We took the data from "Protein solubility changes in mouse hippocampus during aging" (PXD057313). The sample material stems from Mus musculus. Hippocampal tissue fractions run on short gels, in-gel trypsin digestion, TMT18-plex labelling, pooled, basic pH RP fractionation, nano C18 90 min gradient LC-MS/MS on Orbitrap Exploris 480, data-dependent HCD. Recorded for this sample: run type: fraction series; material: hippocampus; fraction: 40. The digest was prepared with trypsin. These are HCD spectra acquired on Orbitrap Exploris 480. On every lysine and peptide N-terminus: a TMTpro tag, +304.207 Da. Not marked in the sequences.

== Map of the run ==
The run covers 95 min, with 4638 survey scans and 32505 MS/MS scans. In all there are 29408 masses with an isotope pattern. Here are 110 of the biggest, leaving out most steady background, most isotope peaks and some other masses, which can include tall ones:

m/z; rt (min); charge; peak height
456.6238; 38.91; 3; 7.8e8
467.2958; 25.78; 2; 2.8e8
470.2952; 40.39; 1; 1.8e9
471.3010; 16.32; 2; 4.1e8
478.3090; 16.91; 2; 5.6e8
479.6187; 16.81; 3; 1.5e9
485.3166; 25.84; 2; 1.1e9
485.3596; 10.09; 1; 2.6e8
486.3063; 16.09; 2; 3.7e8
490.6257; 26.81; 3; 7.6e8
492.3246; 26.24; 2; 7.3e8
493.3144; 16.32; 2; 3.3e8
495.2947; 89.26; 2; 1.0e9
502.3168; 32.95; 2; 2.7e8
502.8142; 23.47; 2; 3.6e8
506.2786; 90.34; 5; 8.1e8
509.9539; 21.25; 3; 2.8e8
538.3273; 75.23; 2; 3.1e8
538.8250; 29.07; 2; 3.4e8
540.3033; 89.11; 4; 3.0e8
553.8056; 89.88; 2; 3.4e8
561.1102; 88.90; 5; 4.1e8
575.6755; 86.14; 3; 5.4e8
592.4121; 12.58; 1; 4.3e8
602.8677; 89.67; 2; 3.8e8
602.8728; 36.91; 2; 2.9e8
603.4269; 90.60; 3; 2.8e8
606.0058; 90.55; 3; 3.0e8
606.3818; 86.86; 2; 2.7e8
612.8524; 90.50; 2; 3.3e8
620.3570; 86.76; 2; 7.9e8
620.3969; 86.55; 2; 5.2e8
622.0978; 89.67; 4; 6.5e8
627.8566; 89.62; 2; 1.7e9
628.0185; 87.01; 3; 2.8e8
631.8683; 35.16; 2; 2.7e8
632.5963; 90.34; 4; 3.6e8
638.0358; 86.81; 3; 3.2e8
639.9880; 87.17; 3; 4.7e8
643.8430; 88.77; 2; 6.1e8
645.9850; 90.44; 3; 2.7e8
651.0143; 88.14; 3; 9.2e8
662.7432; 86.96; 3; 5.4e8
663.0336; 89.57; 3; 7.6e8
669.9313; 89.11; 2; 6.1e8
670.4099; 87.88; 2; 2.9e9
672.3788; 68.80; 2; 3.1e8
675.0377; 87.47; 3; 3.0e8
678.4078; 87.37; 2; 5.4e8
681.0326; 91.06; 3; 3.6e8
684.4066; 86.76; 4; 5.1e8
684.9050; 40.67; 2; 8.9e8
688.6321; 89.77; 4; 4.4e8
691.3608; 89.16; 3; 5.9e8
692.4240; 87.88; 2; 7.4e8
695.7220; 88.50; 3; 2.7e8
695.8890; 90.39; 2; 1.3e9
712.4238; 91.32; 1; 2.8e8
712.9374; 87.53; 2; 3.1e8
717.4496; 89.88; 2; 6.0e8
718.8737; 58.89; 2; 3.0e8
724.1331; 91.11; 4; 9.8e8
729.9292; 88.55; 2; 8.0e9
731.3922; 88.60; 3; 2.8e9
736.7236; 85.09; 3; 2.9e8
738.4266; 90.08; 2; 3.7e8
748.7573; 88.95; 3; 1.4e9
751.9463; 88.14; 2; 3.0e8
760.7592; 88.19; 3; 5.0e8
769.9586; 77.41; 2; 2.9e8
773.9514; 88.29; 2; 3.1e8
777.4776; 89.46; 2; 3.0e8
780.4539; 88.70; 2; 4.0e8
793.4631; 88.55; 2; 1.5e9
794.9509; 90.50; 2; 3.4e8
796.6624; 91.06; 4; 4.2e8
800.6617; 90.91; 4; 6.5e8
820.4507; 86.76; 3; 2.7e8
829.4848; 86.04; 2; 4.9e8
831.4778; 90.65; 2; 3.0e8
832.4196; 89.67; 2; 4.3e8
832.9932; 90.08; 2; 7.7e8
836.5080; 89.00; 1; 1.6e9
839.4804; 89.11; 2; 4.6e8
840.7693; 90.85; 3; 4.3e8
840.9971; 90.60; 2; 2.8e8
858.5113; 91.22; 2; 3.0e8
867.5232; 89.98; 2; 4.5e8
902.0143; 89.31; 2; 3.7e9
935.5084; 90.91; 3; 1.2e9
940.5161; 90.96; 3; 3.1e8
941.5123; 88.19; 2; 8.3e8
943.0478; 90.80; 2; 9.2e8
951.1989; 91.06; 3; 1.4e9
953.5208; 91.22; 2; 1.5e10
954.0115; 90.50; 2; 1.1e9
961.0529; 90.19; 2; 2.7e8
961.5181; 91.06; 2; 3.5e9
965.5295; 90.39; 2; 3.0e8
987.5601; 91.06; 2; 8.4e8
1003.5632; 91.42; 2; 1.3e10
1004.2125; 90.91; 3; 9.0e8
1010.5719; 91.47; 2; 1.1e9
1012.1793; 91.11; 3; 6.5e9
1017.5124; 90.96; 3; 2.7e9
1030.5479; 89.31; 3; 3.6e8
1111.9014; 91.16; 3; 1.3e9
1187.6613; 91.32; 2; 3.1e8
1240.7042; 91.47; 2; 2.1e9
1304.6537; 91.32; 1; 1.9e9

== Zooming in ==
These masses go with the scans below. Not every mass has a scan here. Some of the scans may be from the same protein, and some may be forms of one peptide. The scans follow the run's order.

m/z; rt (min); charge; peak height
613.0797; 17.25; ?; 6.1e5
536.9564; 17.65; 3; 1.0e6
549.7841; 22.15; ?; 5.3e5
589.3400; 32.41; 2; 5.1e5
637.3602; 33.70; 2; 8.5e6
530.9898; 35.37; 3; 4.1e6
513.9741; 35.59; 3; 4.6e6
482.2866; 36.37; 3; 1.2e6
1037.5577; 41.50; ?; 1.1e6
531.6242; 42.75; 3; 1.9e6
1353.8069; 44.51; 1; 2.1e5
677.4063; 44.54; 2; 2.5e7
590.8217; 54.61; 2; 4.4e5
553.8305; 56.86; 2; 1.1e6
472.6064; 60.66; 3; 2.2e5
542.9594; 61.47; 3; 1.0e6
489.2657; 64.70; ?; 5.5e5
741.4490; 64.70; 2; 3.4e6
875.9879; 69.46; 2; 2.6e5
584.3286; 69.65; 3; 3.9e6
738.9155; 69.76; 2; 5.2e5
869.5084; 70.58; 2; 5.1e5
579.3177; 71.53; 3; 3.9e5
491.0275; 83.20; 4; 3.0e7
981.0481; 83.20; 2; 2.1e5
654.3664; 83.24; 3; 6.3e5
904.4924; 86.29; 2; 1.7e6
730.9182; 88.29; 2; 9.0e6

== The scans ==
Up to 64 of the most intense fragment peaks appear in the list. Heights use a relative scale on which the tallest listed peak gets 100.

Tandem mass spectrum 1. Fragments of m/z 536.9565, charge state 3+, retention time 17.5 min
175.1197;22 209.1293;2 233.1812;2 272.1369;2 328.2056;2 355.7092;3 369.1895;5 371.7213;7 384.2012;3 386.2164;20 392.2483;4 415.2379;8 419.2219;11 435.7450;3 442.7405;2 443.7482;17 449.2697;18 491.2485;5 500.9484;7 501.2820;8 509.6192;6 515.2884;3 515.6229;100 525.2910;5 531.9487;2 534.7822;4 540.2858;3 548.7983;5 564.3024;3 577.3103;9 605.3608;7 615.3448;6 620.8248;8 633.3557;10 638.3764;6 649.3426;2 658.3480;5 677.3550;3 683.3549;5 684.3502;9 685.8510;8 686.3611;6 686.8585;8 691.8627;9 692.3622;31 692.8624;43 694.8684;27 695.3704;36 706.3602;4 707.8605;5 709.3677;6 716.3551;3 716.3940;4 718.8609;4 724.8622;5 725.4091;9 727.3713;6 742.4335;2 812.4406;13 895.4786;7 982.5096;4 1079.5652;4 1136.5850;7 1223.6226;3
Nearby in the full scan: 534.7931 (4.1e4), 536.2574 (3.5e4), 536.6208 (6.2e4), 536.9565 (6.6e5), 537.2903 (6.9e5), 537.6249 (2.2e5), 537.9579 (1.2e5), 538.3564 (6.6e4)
Possible peptides:
* SGPSM[+15.9949]SSLRPNR | 99%
Matched peaks: 175.1197: y1, 272.1369: y2-NH3, 328.2056: y5++, 369.1895: y3-NH3, 371.7213: y6++, 386.2164: y3, 392.2483: b1, 415.2379: y7++, 449.2697: b2, 515.6229: precursor-CH4SO+++, 525.2910: y4-NH3, 605.3608: a4, 615.3448: b4-H2O, 633.3557: b4, 638.3764: y5-NH3, 716.3940: b5-CH4SO, 725.4091: y6-NH3, 742.4335: y6, 812.4406: y7-NH3

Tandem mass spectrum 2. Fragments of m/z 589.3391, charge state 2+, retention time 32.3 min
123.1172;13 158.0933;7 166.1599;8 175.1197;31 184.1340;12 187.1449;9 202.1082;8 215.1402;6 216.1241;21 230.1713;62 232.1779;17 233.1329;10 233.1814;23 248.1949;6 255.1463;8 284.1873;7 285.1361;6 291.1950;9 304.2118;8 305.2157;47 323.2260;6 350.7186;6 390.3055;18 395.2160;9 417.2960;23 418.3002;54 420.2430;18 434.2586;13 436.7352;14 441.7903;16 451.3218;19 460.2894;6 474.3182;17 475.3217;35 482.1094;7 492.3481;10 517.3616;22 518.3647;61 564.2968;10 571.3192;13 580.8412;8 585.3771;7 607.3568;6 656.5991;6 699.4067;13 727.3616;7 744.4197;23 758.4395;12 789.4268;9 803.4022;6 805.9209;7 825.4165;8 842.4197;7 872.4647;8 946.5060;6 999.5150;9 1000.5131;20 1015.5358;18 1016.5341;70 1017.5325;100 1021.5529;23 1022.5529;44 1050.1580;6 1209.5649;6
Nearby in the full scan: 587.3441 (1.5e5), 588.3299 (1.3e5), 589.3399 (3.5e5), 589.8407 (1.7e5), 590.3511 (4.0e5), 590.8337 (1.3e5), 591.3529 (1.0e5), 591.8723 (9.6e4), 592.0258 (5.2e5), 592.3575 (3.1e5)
Possible peptides:
* EHFATIR | 90%
Matched peaks: 158.0933: y1-NH3, 175.1197: y1, 305.2157: whole tag, 395.2160: b4++, 434.2586: b1, 436.7352: b5-H2O++, 460.2894: y4, 571.3192: b2, 607.3568: y5, 744.4197: y6, 789.4268: b4, 872.4647: b5-H2O

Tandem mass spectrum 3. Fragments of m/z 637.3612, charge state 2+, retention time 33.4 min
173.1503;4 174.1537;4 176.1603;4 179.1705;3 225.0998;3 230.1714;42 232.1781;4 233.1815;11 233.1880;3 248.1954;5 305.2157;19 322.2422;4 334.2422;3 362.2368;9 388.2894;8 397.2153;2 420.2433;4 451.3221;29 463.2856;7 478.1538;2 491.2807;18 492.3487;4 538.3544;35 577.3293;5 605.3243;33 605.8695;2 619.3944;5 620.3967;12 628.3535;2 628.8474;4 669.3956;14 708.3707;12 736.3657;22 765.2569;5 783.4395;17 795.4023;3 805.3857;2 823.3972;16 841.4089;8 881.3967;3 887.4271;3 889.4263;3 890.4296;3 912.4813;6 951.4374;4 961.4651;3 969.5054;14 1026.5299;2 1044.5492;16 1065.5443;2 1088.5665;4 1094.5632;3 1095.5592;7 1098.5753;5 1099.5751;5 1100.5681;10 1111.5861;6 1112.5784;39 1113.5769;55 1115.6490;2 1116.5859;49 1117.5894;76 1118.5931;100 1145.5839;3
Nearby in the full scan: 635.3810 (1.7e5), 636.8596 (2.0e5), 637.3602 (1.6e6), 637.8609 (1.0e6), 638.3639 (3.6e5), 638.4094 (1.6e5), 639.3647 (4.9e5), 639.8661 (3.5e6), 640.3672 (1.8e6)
Possible peptides: no reliable match

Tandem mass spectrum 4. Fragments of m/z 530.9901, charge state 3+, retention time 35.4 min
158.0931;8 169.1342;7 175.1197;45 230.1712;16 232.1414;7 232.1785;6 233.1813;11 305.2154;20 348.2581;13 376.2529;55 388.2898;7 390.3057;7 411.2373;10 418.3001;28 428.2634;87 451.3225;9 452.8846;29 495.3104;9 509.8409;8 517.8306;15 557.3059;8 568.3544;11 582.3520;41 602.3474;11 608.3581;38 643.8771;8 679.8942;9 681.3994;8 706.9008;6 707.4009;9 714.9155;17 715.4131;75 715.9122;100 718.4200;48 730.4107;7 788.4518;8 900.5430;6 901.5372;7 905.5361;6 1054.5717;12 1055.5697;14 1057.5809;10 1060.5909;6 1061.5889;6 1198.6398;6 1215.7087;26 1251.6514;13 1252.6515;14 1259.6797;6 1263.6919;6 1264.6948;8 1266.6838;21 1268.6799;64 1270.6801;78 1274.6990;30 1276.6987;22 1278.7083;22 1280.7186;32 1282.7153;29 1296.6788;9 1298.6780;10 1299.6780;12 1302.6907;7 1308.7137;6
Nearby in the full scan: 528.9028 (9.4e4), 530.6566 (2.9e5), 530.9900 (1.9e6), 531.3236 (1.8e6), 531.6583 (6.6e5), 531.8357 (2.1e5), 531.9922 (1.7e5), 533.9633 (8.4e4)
Possible peptides:
* APEKEPVGR | 99%
Matched peaks: 158.0931: y1-NH3, 175.1197: y1, 232.1414: y2, 305.2154: whole tag, 348.2581: a1, 376.2529: b1, 411.2373: y4-NH3, 428.2634: y4, 495.3104: y6++, 517.8306: b4++, 557.3059: y5, 582.3520: b5++, 602.3474: b3, 608.3581: y8++, 788.4518: int. PEKE, 1215.7087: y8

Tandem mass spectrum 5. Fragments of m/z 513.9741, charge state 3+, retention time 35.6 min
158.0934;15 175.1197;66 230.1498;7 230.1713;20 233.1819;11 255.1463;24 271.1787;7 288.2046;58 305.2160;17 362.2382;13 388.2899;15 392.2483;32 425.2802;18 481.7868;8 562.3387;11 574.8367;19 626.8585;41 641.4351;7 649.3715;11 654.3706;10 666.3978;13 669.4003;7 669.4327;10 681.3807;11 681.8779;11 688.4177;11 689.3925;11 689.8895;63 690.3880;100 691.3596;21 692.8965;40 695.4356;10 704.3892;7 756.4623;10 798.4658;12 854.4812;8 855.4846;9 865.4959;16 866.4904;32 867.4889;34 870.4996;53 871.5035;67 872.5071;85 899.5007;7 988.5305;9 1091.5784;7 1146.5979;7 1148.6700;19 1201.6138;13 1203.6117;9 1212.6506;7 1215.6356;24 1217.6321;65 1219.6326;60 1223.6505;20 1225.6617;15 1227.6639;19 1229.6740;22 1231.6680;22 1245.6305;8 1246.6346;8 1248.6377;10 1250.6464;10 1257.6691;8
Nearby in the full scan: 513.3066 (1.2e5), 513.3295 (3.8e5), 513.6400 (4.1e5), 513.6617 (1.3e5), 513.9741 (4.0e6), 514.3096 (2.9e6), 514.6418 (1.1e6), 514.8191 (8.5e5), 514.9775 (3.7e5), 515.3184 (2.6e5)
Possible peptides:
* SPSDKELR | 95%
Matched peaks: 158.0934: y1-NH3, 175.1197: y1, 271.1787: y2-NH3, 288.2046: y2, 305.2160: whole tag, 392.2483: b1, 425.2802: y4++, 562.3387: b5++, 574.8367: y7++, 626.8585: b6++, 691.3596: b4, 1148.6700: y7

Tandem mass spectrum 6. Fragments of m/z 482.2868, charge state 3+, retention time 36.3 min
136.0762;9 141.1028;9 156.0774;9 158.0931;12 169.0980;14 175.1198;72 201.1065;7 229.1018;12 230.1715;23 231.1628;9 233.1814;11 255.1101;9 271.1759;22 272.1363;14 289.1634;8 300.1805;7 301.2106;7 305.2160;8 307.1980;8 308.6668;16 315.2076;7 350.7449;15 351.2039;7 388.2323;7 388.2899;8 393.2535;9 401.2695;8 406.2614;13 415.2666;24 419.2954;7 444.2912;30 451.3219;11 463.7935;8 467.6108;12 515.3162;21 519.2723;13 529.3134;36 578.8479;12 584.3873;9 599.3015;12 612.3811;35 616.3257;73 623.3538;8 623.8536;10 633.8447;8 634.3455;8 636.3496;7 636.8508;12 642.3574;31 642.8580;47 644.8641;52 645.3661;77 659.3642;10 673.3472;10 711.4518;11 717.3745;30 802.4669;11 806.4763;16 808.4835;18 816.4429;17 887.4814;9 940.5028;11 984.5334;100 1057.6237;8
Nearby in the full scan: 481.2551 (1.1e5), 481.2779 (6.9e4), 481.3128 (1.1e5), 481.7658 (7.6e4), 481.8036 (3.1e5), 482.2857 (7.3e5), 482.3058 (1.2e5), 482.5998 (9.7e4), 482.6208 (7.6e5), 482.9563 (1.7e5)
Possible peptides:
* RPAVTPMVNR | 99%
Matched peaks: 141.1028: int. PA-CO, 158.0931: y1-NH3, 169.0980: int. PA, 175.1198: y1, 201.1065: int. PM-CO, 229.1018: int. PM, 231.1628: b1++, 271.1759: b2-NH3++, 272.1363: y2-NH3, 289.1634: y2, 305.2160: whole tag, 308.6668: y5++, 315.2076: b3++, 388.2323: y3, 406.2614: b5-H2O++, 415.2666: b5++, 463.7935: b6++, 519.2723: y4, 529.3134: b7++, 578.8479: b8++, 599.3015: y5-NH3, 612.3811: b3-NH3, 616.3257: y5, 711.4518: b4-NH3, 717.3745: y6, 816.4429: y7, 887.4814: y8, 984.5334: y9, 1057.6237: b7

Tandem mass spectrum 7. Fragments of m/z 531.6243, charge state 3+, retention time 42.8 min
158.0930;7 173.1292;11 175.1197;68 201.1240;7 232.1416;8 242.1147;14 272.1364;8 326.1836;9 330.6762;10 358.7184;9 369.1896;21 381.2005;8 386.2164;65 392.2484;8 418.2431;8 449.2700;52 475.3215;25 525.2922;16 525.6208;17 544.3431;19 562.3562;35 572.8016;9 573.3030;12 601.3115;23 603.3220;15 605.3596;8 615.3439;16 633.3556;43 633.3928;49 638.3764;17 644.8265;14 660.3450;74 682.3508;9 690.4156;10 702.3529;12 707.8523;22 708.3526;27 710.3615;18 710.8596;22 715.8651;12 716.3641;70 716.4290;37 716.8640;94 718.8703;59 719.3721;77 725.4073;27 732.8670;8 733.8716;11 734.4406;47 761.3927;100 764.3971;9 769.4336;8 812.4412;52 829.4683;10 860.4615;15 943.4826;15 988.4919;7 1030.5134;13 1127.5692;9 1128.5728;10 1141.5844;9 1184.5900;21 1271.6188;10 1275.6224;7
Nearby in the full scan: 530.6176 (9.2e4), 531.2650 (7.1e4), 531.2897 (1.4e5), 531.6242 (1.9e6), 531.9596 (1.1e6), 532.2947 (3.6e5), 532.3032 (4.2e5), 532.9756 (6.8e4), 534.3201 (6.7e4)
Against scan 1, this peptide measures about 16.00 Da lighter. Recurring here: scan 1's b1, b2, b4, y1 and y3.
Possible peptides:
* SGPSMSSLRPNR | 99%
Matched peaks: 158.0930: y1-NH3, 175.1197: y1, 242.1147: int. GPS, 272.1364: y2-NH3, 369.1896: y3-NH3, 386.2164: y3, 392.2484: b1, 449.2700: b2, 525.2922: y4-NH3, 525.6208: precursor-H2O+++, 572.8016: y10++, 573.3030: y10++ isotope, 601.3115: y11++, 605.3596: a4, 615.3439: b4-H2O, 633.3556: b4, 638.3764: y5-NH3, 725.4073: y6-NH3, 764.3971: b5, 812.4412: y7-NH3, 829.4683: y7, 943.4826: y8-NH3, 1030.5134: y9-NH3, 1127.5692: y10-NH3, 1128.5728: y10-NH3 isotope, 1184.5900: y11-NH3

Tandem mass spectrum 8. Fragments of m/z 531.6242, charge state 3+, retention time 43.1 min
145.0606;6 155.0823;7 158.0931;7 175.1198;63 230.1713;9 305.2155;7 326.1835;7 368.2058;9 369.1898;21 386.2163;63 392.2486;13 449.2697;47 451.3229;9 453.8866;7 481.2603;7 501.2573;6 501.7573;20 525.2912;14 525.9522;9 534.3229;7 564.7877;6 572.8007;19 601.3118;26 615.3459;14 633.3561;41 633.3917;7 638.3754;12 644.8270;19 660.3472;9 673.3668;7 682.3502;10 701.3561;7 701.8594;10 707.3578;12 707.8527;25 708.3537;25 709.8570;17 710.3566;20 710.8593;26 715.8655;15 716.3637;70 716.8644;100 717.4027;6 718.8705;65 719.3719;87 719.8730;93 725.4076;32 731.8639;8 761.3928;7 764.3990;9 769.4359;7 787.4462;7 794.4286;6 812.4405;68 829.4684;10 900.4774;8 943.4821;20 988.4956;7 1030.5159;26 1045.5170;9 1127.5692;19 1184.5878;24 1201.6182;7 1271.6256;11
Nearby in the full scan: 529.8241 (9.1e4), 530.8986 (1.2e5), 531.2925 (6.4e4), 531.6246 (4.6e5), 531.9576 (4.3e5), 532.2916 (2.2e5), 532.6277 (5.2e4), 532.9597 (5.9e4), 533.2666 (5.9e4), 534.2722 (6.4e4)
The same precursor as scan 7 and at about the same time. The peaks in common include scan 7's b2, b4, b5, y1, y3, y7, y10++ and y11++.
Possible peptides:
* SGPSMSSLRPNR | 99%
Matched peaks: 155.0823: int. GP, 158.0931: y1-NH3, 175.1198: y1, 305.2155: whole tag, 368.2058: y3-H2O, 369.1898: y3-NH3, 386.2163: y3, 392.2486: b1, 449.2697: b2, 525.2912: y4-NH3, 525.9522: precursor-NH3+++, 572.8007: y10++, 601.3118: y11++, 615.3459: b4-H2O, 633.3561: b4, 638.3754: y5-NH3, 701.3561: b11-NH3++, 701.8594: b11-NH3++ isotope, 725.4076: y6-NH3, 764.3990: b5, 812.4405: y7-NH3, 829.4684: y7, 943.4821: y8-NH3, 1030.5159: y9-NH3, 1127.5692: y10-NH3, 1184.5878: y11-NH3, 1201.6182: y11

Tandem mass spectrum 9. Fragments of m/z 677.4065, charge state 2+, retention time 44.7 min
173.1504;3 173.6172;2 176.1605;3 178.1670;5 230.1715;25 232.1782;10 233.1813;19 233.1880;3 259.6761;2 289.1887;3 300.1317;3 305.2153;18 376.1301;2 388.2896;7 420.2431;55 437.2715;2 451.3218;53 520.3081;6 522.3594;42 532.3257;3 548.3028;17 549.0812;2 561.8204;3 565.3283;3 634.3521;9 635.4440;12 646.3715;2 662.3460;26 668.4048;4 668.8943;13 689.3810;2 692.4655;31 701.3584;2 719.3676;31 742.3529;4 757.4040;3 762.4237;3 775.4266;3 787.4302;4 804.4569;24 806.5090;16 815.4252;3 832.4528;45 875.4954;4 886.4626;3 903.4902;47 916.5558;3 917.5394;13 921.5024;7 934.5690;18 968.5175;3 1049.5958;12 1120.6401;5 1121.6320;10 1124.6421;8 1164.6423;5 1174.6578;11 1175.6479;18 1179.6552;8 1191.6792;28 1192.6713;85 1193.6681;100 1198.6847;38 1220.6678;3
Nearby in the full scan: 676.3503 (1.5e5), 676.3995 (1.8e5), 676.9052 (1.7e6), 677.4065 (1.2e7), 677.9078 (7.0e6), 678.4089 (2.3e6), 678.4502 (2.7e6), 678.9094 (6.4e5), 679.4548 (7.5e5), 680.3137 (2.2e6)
Possible peptides:
* DQNGLAK | 99%
Matched peaks: 300.1317: int. QNG, 305.2153: whole tag, 420.2431: b1, 451.3218: y1, 520.3081: a2, 522.3594: y2, 548.3028: b2, 634.3521: a3, 635.4440: y3, 662.3460: b3, 668.4048: precursor-H2O++, 668.8943: precursor-NH3++, 692.4655: y4, 701.3584: b4-H2O, 719.3676: b4, 804.4569: a5, 806.5090: y5, 815.4252: b5-NH3, 832.4528: b5, 875.4954: a6, 886.4626: b6-NH3, 903.4902: b6, 917.5394: y6-NH3, 934.5690: y6

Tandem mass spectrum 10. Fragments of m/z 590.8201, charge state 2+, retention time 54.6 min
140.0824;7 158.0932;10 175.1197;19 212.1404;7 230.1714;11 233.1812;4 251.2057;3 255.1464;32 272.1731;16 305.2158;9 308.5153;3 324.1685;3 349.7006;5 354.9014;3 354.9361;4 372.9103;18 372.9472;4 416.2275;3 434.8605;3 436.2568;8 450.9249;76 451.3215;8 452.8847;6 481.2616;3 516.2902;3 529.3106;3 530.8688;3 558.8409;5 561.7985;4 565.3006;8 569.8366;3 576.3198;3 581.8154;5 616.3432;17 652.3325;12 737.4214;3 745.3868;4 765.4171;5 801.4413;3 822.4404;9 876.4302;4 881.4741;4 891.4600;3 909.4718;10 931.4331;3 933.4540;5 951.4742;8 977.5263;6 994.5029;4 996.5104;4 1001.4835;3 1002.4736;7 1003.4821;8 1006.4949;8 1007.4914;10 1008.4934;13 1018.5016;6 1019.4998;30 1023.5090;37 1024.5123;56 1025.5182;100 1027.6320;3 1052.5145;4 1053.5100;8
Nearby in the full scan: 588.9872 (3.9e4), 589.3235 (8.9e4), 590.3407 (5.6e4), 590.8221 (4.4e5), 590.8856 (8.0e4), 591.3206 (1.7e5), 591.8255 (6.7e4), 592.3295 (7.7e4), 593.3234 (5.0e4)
Possible peptides:
* MESLGSPR | 99%
Matched peaks: 158.0932: y1-NH3, 175.1197: y1, 255.1464: y2-NH3, 272.1731: y2, 305.2158: whole tag, 416.2275: y4, 436.2568: b1, 529.3106: y5, 565.3006: b2, 581.8154: precursor-H2O++, 616.3432: y6, 652.3325: b3, 737.4214: a4, 745.3868: y7, 765.4171: b4, 822.4404: b5, 881.4741: a6, 891.4600: b6-H2O, 909.4718: b6

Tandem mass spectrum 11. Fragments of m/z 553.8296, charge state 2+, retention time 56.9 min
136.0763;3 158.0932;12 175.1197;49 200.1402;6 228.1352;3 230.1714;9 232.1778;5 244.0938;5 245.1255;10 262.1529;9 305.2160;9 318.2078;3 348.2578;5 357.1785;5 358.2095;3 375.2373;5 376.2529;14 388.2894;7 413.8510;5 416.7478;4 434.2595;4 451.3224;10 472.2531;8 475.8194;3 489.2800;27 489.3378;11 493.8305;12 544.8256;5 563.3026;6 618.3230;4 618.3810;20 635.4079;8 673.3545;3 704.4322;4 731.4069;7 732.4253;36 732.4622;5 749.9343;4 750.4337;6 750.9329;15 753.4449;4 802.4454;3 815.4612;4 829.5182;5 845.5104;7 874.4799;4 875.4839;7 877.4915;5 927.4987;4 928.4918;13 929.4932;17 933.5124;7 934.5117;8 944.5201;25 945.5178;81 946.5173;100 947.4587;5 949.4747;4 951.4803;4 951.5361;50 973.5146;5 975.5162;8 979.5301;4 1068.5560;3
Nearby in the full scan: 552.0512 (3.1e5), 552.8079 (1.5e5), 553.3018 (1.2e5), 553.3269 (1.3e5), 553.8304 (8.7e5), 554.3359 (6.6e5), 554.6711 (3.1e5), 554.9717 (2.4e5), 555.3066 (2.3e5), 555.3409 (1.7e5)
Possible peptides:
* ALENLSR | 99%
Matched peaks: 158.0932: y1-NH3, 175.1197: y1, 245.1255: y2-NH3, 262.1529: y2, 305.2160: whole tag, 348.2578: a1, 357.1785: int. LEN, 358.2095: y3-NH3, 375.2373: y3, 376.2529: b1, 472.2531: y4-NH3, 489.2800: y4, 489.3378: b2, 544.8256: precursor-H2O++, 618.3230: y5, 618.3810: b3, 704.4322: a4, 731.4069: y6, 732.4253: b4, 845.5104: b5

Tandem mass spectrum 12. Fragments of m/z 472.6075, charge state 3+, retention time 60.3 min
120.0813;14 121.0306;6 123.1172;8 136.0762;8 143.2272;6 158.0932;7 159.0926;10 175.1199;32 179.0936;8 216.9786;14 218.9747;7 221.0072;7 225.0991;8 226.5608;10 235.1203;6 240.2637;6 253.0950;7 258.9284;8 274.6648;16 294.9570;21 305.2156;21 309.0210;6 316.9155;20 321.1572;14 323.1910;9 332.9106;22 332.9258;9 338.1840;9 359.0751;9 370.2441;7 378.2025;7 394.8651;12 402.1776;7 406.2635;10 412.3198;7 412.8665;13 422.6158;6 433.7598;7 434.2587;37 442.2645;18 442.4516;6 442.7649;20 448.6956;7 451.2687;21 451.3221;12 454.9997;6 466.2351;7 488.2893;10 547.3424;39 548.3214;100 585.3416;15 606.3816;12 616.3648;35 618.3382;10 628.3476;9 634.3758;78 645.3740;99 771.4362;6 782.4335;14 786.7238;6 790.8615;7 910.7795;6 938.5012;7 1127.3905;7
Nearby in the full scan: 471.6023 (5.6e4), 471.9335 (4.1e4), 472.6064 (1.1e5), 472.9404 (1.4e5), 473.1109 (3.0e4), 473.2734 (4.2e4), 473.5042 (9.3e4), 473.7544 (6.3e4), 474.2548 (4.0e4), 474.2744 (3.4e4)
Possible peptides:
* ELSHPPLYR | 99%
Matched peaks: 136.0762: immonium Y, 158.0932: y1-NH3, 175.1199: y1, 225.0991: int. SH, 235.1203: int. HP, 274.6648: y4++, 305.2156: whole tag, 321.1572: y2-NH3, 323.1910: y5++, 338.1840: y2, 406.2635: a1, 434.2587: b1, 451.2687: y3, 547.3424: b2, 548.3214: y4, 606.3816: a3, 616.3648: b3-H2O, 628.3476: y5-NH3, 634.3758: b3, 645.3740: y5, 771.4362: b4, 782.4335: y6

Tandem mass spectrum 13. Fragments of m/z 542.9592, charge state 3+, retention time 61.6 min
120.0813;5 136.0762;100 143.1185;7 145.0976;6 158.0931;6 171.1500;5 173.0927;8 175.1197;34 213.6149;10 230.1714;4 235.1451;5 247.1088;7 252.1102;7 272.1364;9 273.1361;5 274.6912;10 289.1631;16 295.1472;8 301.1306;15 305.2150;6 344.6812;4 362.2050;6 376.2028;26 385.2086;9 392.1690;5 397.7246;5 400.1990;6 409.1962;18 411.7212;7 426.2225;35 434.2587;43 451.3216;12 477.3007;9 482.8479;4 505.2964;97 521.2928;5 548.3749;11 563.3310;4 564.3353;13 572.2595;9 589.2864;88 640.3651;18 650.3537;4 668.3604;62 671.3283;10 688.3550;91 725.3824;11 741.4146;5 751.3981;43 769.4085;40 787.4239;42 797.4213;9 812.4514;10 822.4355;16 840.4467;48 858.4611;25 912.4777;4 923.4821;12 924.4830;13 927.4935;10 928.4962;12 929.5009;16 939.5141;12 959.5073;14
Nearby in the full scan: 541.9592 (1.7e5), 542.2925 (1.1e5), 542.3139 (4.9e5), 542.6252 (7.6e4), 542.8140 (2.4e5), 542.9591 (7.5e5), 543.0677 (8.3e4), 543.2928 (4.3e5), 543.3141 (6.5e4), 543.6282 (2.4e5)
Possible peptides:
* EAYTAVVYHNR | 99%
Matched peaks: 136.0762: immonium Y, 145.0976: int. TA-CO, 158.0931: y1-NH3, 173.0927: int. TA, 175.1197: y1, 213.6149: y3++, 252.1102: int. HN, 272.1364: y2-NH3, 273.1361: int. YH-CO, 289.1631: y2, 295.1472: y4++, 301.1306: int. YH, 305.2150: whole tag, 344.6812: y5++, 400.1990: int. VYH, 409.1962: y3-NH3, 426.2225: y3, 434.2587: b1, 477.3007: a2, 505.2964: b2, 572.2595: y4-NH3, 589.2864: y4, 640.3651: a3, 650.3537: b3-H2O, 668.3604: b3, 671.3283: y5-NH3, 688.3550: y5, 741.4146: a4, 751.3981: b4-H2O, 769.4085: b4, 787.4239: y6, 812.4514: a5, 822.4355: b5-H2O, 840.4467: b5, 858.4611: y7, 939.5141: b6, 959.5073: y8

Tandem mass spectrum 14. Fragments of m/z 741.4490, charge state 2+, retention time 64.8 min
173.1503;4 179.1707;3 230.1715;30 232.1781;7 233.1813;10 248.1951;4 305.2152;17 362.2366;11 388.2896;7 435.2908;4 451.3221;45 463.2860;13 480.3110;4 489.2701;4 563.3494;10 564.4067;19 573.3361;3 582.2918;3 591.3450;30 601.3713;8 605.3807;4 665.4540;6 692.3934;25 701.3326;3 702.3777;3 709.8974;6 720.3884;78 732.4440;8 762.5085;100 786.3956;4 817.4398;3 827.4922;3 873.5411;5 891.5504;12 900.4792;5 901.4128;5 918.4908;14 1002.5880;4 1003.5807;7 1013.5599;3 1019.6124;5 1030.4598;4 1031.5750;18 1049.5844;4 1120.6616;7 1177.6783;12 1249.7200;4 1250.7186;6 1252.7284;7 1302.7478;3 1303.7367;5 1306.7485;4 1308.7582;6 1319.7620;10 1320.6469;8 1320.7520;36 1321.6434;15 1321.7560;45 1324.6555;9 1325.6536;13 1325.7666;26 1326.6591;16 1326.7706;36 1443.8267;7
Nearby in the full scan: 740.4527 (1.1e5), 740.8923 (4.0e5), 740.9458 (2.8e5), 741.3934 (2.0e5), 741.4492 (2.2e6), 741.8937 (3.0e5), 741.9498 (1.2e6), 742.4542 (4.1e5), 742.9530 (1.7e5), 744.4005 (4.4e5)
Possible peptides:
* GTQEPTLK | 99%
Matched peaks: 305.2152: whole tag, 362.2366: b1, 435.2908: a2, 451.3221: y1, 463.2860: b2, 563.3494: a3, 564.4067: y2, 573.3361: b3-H2O, 591.3450: b3, 665.4540: y3, 692.3934: a4, 702.3777: b4-H2O, 720.3884: b4, 732.4440: precursor-H2O++, 762.5085: y4, 817.4398: b5, 873.5411: y5-H2O, 891.5504: y5, 900.4792: b6-H2O, 918.4908: b6, 1002.5880: y6-NH3, 1003.5807: a7, 1013.5599: b7-H2O, 1019.6124: y6, 1031.5750: b7, 1120.6616: y7

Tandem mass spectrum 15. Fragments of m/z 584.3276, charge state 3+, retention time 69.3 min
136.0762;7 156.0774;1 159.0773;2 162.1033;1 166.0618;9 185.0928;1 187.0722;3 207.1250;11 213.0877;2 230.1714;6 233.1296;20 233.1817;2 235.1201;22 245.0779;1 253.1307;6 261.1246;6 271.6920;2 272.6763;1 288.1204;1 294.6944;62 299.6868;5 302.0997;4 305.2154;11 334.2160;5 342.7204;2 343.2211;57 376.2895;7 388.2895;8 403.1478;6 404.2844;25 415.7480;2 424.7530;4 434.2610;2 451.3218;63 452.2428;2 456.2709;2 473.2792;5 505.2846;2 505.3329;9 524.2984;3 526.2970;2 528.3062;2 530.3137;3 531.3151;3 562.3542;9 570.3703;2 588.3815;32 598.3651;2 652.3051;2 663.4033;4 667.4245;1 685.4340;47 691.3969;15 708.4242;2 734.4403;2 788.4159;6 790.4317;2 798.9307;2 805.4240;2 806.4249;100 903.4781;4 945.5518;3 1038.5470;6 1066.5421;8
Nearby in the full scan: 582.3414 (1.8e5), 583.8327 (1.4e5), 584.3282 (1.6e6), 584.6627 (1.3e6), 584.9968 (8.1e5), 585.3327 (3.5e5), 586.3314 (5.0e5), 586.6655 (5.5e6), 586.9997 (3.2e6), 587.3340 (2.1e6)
Possible peptides:
* VTGEDPYPHK | 99%
Matched peaks: 136.0762: immonium Y, 159.0773: int. TG, 185.0928: int. DP-CO, 187.0722: int. GE, 207.1250: int. PH-CO, 213.0877: int. DP, 233.1296: int. PY-CO, 235.1201: int. PH, 245.0779: int. ED, 261.1246: int. PY, 288.1204: int. TGE, 294.6944: y2++, 302.0997: int. GED, 305.2154: whole tag, 343.2211: y3++, 376.2895: a1, 403.1478: int. TGED, 404.2844: b1, 424.7530: y4++, 451.3218: y1, 473.2792: y5++, 505.3329: b2, 562.3542: b3, 570.3703: y2-H2O, 588.3815: y2, 663.4033: a4, 667.4245: y3-H2O, 685.4340: y3, 691.3969: b4, 788.4159: b5-H2O, 806.4249: b5, 903.4781: b6, 945.5518: y5, 1038.5470: a7, 1066.5421: b7

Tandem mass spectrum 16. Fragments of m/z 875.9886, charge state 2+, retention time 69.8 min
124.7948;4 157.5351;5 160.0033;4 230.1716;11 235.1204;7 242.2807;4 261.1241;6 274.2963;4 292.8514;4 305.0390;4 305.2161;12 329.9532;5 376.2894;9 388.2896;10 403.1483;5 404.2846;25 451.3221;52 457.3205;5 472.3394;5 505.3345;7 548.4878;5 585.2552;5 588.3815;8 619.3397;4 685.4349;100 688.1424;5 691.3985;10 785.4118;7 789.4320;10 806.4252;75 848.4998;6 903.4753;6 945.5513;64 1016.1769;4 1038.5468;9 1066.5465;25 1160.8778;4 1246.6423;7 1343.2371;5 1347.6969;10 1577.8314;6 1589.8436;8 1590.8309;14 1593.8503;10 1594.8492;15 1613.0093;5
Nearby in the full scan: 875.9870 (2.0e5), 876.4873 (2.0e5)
The same neutral mass as scan 15, at another charge. Shared peaks include scan 15's b4, b5, b6, b7, y1, y2, y3 and y5.
Possible peptides:
* VTGEDPYPHK | 99%
Matched peaks: 235.1204: int. PH, 261.1241: int. PY, 305.2161: whole tag, 376.2894: a1, 403.1483: int. TGED, 404.2846: b1, 451.3221: y1, 505.3345: b2, 588.3815: y2, 685.4349: y3, 691.3985: b4, 806.4252: b5, 848.4998: y4, 903.4753: b6, 945.5513: y5, 1038.5468: a7, 1066.5465: b7, 1246.6423: y8, 1347.6969: y9

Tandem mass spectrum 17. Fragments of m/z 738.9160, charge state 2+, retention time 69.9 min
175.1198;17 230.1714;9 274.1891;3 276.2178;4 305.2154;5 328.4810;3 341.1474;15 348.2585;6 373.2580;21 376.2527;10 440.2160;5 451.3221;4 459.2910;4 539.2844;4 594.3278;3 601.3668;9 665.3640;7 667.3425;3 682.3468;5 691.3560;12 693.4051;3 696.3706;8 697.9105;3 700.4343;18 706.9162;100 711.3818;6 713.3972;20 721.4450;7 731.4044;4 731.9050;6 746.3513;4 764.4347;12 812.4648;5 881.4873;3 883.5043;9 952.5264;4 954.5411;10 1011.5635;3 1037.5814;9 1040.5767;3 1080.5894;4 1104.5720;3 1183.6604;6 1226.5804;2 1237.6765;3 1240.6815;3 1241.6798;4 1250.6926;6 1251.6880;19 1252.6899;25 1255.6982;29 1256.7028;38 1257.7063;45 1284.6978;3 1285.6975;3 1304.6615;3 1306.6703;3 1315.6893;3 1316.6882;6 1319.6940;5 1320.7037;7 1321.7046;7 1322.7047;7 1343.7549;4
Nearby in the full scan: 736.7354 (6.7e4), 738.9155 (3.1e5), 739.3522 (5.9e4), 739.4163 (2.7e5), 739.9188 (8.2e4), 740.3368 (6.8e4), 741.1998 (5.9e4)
Possible peptides:
* AM[+15.9949]AAVPQDVVR | 99%
Matched peaks: 175.1198: y1, 274.1891: y2, 305.2154: whole tag, 341.1474: int. PQD, 348.2585: a1, 373.2580: y3, 376.2527: b1, 440.2160: int. VPQD, 459.2910: b2-CH4SO, 539.2844: int. PQDVV, 594.3278: b3, 601.3668: b4-CH4SO, 665.3640: b4, 696.3706: y6-NH3, 700.4343: b5-CH4SO, 706.9162: precursor-CH4SO++, 713.3972: y6, 764.4347: b5, 812.4648: y7, 883.5043: y8, 954.5411: y9, 1037.5814: y10-CH4SO, 1040.5767: b8-CH4SO, 1104.5720: b8, 1284.6978: b10-H2O, 1285.6975: b10-H2O isotope

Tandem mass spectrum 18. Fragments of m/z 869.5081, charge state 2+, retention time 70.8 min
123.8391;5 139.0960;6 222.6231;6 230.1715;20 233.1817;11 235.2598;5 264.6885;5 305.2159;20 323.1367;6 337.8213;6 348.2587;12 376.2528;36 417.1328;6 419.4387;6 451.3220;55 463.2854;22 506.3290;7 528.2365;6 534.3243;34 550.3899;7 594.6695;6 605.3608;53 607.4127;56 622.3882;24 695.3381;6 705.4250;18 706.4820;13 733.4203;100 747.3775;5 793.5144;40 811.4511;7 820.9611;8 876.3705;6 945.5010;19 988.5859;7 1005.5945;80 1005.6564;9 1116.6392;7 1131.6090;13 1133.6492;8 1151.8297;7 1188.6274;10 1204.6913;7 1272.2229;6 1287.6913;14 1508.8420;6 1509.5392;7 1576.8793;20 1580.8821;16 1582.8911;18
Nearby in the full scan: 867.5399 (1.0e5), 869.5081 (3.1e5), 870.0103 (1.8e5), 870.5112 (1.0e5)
Possible peptides:
* ASAAQPDSVGVK | 99%
Matched peaks: 305.2159: whole tag, 348.2587: a1, 376.2528: b1, 451.3220: y1, 463.2854: b2, 506.3290: a3, 534.3243: b3, 550.3899: y2, 605.3608: b4, 607.4127: y3, 705.4250: a5, 706.4820: y4, 733.4203: b5, 793.5144: y5, 945.5010: b7, 1005.5945: y7, 1131.6090: b9, 1133.6492: y8, 1188.6274: b10, 1204.6913: y9, 1287.6913: b11

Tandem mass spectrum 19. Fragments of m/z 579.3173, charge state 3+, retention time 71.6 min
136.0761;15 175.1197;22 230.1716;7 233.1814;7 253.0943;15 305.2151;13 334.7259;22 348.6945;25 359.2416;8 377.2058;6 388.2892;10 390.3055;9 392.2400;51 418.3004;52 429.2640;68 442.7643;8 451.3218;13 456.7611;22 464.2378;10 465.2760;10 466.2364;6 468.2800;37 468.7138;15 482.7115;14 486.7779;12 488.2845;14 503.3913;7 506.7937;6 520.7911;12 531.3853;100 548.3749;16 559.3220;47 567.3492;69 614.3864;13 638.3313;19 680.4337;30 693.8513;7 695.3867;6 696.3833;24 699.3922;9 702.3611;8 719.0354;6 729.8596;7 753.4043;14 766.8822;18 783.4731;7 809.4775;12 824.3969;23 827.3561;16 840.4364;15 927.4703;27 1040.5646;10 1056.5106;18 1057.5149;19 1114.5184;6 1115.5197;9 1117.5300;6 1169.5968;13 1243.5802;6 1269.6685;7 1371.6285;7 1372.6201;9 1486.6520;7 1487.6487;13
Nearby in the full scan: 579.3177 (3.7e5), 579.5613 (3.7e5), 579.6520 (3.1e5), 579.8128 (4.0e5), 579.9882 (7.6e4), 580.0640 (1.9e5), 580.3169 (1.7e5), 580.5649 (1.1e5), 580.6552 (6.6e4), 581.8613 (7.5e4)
Possible peptides:
* YVIESSGHAELAR | 99%
Matched peaks: 136.0761: immonium Y, 175.1197: y1, 305.2151: whole tag, 348.6945: y6++, 359.2416: y3, 377.2058: y7++, 464.2378: y9++, 468.2800: b1, 488.2845: y4, 559.3220: y5, 567.3492: b2, 680.4337: b3, 696.3833: y6, 753.4043: y7, 809.4775: b4, 840.4364: y8, 927.4703: y9, 1040.5646: b7, 1056.5106: y10, 1057.5149: y10 isotope, 1169.5968: y11

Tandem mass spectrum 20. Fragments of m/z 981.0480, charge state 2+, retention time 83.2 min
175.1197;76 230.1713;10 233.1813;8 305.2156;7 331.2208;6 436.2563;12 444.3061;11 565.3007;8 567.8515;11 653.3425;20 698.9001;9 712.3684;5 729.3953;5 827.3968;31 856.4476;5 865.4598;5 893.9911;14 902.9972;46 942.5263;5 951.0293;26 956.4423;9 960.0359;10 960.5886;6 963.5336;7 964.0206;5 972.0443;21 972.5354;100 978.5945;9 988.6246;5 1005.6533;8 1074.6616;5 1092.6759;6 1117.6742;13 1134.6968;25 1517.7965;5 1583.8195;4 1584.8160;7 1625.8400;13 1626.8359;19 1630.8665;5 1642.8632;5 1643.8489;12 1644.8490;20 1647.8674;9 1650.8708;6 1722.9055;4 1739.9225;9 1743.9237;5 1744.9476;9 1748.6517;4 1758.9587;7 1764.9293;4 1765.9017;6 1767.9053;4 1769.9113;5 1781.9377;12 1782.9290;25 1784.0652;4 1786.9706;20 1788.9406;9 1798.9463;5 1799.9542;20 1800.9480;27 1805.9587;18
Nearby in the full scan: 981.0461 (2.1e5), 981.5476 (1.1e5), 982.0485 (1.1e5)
Possible peptides:
* MEFDEKELRR | 99%
Matched peaks: 175.1197: y1, 305.2156: whole tag, 331.2208: y2, 436.2563: b1, 444.3061: y3, 565.3007: b2, 567.8515: y6++, 698.9001: y8++, 712.3684: b3, 827.3968: b4, 893.9911: b9++, 956.4423: b5, 972.0443: precursor-H2O++, 972.5354: precursor-NH3++, 988.6246: y5-NH3, 1005.6533: y5, 1117.6742: y6-NH3, 1134.6968: y6, 1517.7965: b7, 1630.8665: b8, 1786.9706: b9

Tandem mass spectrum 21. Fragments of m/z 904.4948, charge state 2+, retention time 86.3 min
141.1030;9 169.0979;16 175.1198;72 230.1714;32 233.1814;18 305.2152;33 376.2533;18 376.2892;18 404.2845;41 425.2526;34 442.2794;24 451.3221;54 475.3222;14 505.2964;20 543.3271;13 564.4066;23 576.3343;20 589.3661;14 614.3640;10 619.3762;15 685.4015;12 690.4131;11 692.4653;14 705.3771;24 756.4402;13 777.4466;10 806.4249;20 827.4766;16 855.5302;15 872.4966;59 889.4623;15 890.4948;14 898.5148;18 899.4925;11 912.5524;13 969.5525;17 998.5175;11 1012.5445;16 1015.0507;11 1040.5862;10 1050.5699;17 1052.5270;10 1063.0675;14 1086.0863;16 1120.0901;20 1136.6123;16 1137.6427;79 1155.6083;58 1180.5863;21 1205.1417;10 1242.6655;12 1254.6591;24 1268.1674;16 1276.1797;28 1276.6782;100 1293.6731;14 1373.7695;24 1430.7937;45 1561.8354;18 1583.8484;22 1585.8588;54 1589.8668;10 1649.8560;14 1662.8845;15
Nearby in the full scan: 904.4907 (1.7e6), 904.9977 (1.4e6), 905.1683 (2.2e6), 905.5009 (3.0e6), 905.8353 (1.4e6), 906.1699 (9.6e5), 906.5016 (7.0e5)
Possible peptides:
* AEAETM[+15.9949]YQIK | 90%
Matched peaks: 305.2152: whole tag, 376.2533: b1, 451.3221: y1, 505.2964: b2, 564.4066: y2, 576.3343: b3, 692.4653: y3, 705.3771: b4, 806.4249: b5, 855.5302: y4, 872.4966: precursor-CH4SO++, 889.4623: b6-CH4SO, 1052.5270: b7-CH4SO, 1180.5863: b8-CH4SO, 1293.6731: b9-CH4SO

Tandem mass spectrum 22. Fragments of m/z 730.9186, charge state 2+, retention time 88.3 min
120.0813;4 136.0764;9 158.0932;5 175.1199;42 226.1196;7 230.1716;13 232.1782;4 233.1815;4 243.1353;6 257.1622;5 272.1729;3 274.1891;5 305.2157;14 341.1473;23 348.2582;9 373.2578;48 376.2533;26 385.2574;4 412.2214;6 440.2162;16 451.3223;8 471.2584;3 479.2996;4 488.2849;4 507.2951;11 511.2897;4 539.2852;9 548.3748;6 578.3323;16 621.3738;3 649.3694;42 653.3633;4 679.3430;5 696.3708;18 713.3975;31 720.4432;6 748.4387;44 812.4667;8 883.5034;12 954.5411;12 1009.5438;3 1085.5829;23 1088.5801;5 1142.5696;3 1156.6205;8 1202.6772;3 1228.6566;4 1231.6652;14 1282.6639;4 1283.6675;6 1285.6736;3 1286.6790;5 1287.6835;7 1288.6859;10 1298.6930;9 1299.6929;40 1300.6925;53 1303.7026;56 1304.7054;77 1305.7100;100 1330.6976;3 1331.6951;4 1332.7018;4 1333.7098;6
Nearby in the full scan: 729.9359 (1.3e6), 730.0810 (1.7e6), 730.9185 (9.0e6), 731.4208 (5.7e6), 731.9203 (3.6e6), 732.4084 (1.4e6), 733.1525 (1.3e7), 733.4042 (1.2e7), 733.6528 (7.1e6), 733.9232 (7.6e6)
Against scan 17, this peptide measures about 15.99 Da lighter. Shared peaks include scan 17's b1, y1, y2, y3, y6, y7, y8 and y9. Moved by the same mass: scan 17's b3 to 578.3323, b4 to 649.3694, b5 to 748.4387, b8 to 1088.5801.
Possible peptides:
* AMAAVPQDVVR | 99%
Matched peaks: 158.0932: y1-NH3, 175.1199: y1, 257.1622: y2-NH3, 274.1891: y2, 305.2157: whole tag, 341.1473: int. PQD, 348.2582: a1, 373.2578: y3, 376.2533: b1, 440.2162: int. VPQD, 471.2584: y4-NH3, 479.2996: a2, 488.2849: y4, 507.2951: b2, 539.2852: int. PQDVV, 578.3323: b3, 621.3738: a4, 649.3694: b4, 696.3708: y6-NH3, 713.3975: y6, 720.4432: a5, 748.4387: b5, 812.4667: y7, 883.5034: y8, 954.5411: y9, 1085.5829: y10, 1088.5801: b8

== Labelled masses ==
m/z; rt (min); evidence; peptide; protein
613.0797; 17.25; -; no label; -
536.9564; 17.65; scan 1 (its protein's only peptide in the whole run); SGPSM[+15.9949]SSLRPNR; Eef1d (or a close relative) (rests on one peptide)
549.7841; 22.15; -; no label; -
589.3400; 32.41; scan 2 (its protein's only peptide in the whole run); EHFATIR; Taok1 (rests on one peptide)
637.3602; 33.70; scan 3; no label; -
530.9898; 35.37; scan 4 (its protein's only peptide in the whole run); APEKEPVGR; Prrc2b (rests on one peptide)
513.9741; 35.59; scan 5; SPSDKELR; Mical3
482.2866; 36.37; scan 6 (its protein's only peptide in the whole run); RPAVTPMVNR; Usp8 (rests on one peptide)
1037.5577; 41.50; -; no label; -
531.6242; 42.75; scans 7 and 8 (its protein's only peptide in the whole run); SGPSMSSLRPNR; Eef1d (or a close relative) (rests on one peptide)
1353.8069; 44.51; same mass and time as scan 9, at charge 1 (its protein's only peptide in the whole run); DQNGLAK; Hnrnpa0 (rests on one peptide)
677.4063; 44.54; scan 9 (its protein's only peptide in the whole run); DQNGLAK; Hnrnpa0 (rests on one peptide)
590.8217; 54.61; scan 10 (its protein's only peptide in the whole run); MESLGSPR; Tp53bp1 (rests on one peptide)
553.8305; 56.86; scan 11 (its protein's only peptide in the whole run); ALENLSR; Uncharacterized protein C8orf34 homolog (Q8BZJ8) (rests on one peptide)
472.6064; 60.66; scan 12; ELSHPPLYR; Sos2
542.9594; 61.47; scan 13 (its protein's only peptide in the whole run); EAYTAVVYHNR; Dock7 (rests on one peptide)
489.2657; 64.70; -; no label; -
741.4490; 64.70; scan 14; GTQEPTLK; Mical3
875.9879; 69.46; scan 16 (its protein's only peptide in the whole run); VTGEDPYPHK; Kars1 (rests on one peptide)
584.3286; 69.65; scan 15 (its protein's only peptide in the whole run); VTGEDPYPHK; Kars1 (rests on one peptide)
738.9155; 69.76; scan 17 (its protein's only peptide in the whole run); AM[+15.9949]AAVPQDVVR; Ncln (rests on one peptide)
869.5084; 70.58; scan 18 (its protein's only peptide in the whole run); ASAAQPDSVGVK; Trim25 (rests on one peptide)
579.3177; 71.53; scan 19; YVIESSGHAELAR; Synpo
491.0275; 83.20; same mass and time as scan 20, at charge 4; MEFDEKELRR; Dnm1
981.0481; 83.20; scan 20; MEFDEKELRR; Dnm1
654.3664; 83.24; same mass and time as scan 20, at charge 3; MEFDEKELRR; Dnm1
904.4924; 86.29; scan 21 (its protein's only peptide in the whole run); AEAETM[+15.9949]YQIK; Krt8 (or a close relative) (rests on one peptide)
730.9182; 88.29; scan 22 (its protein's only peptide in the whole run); AMAAVPQDVVR; Ncln (rests on one peptide)

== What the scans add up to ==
- Scans 5 and 14: 2 peptides of [F-actin]-monooxygenase MICAL3 (Mical3, Q8CJ19). These scans cover residues 1404-1411 and 1648-1655 of its 1993 residues.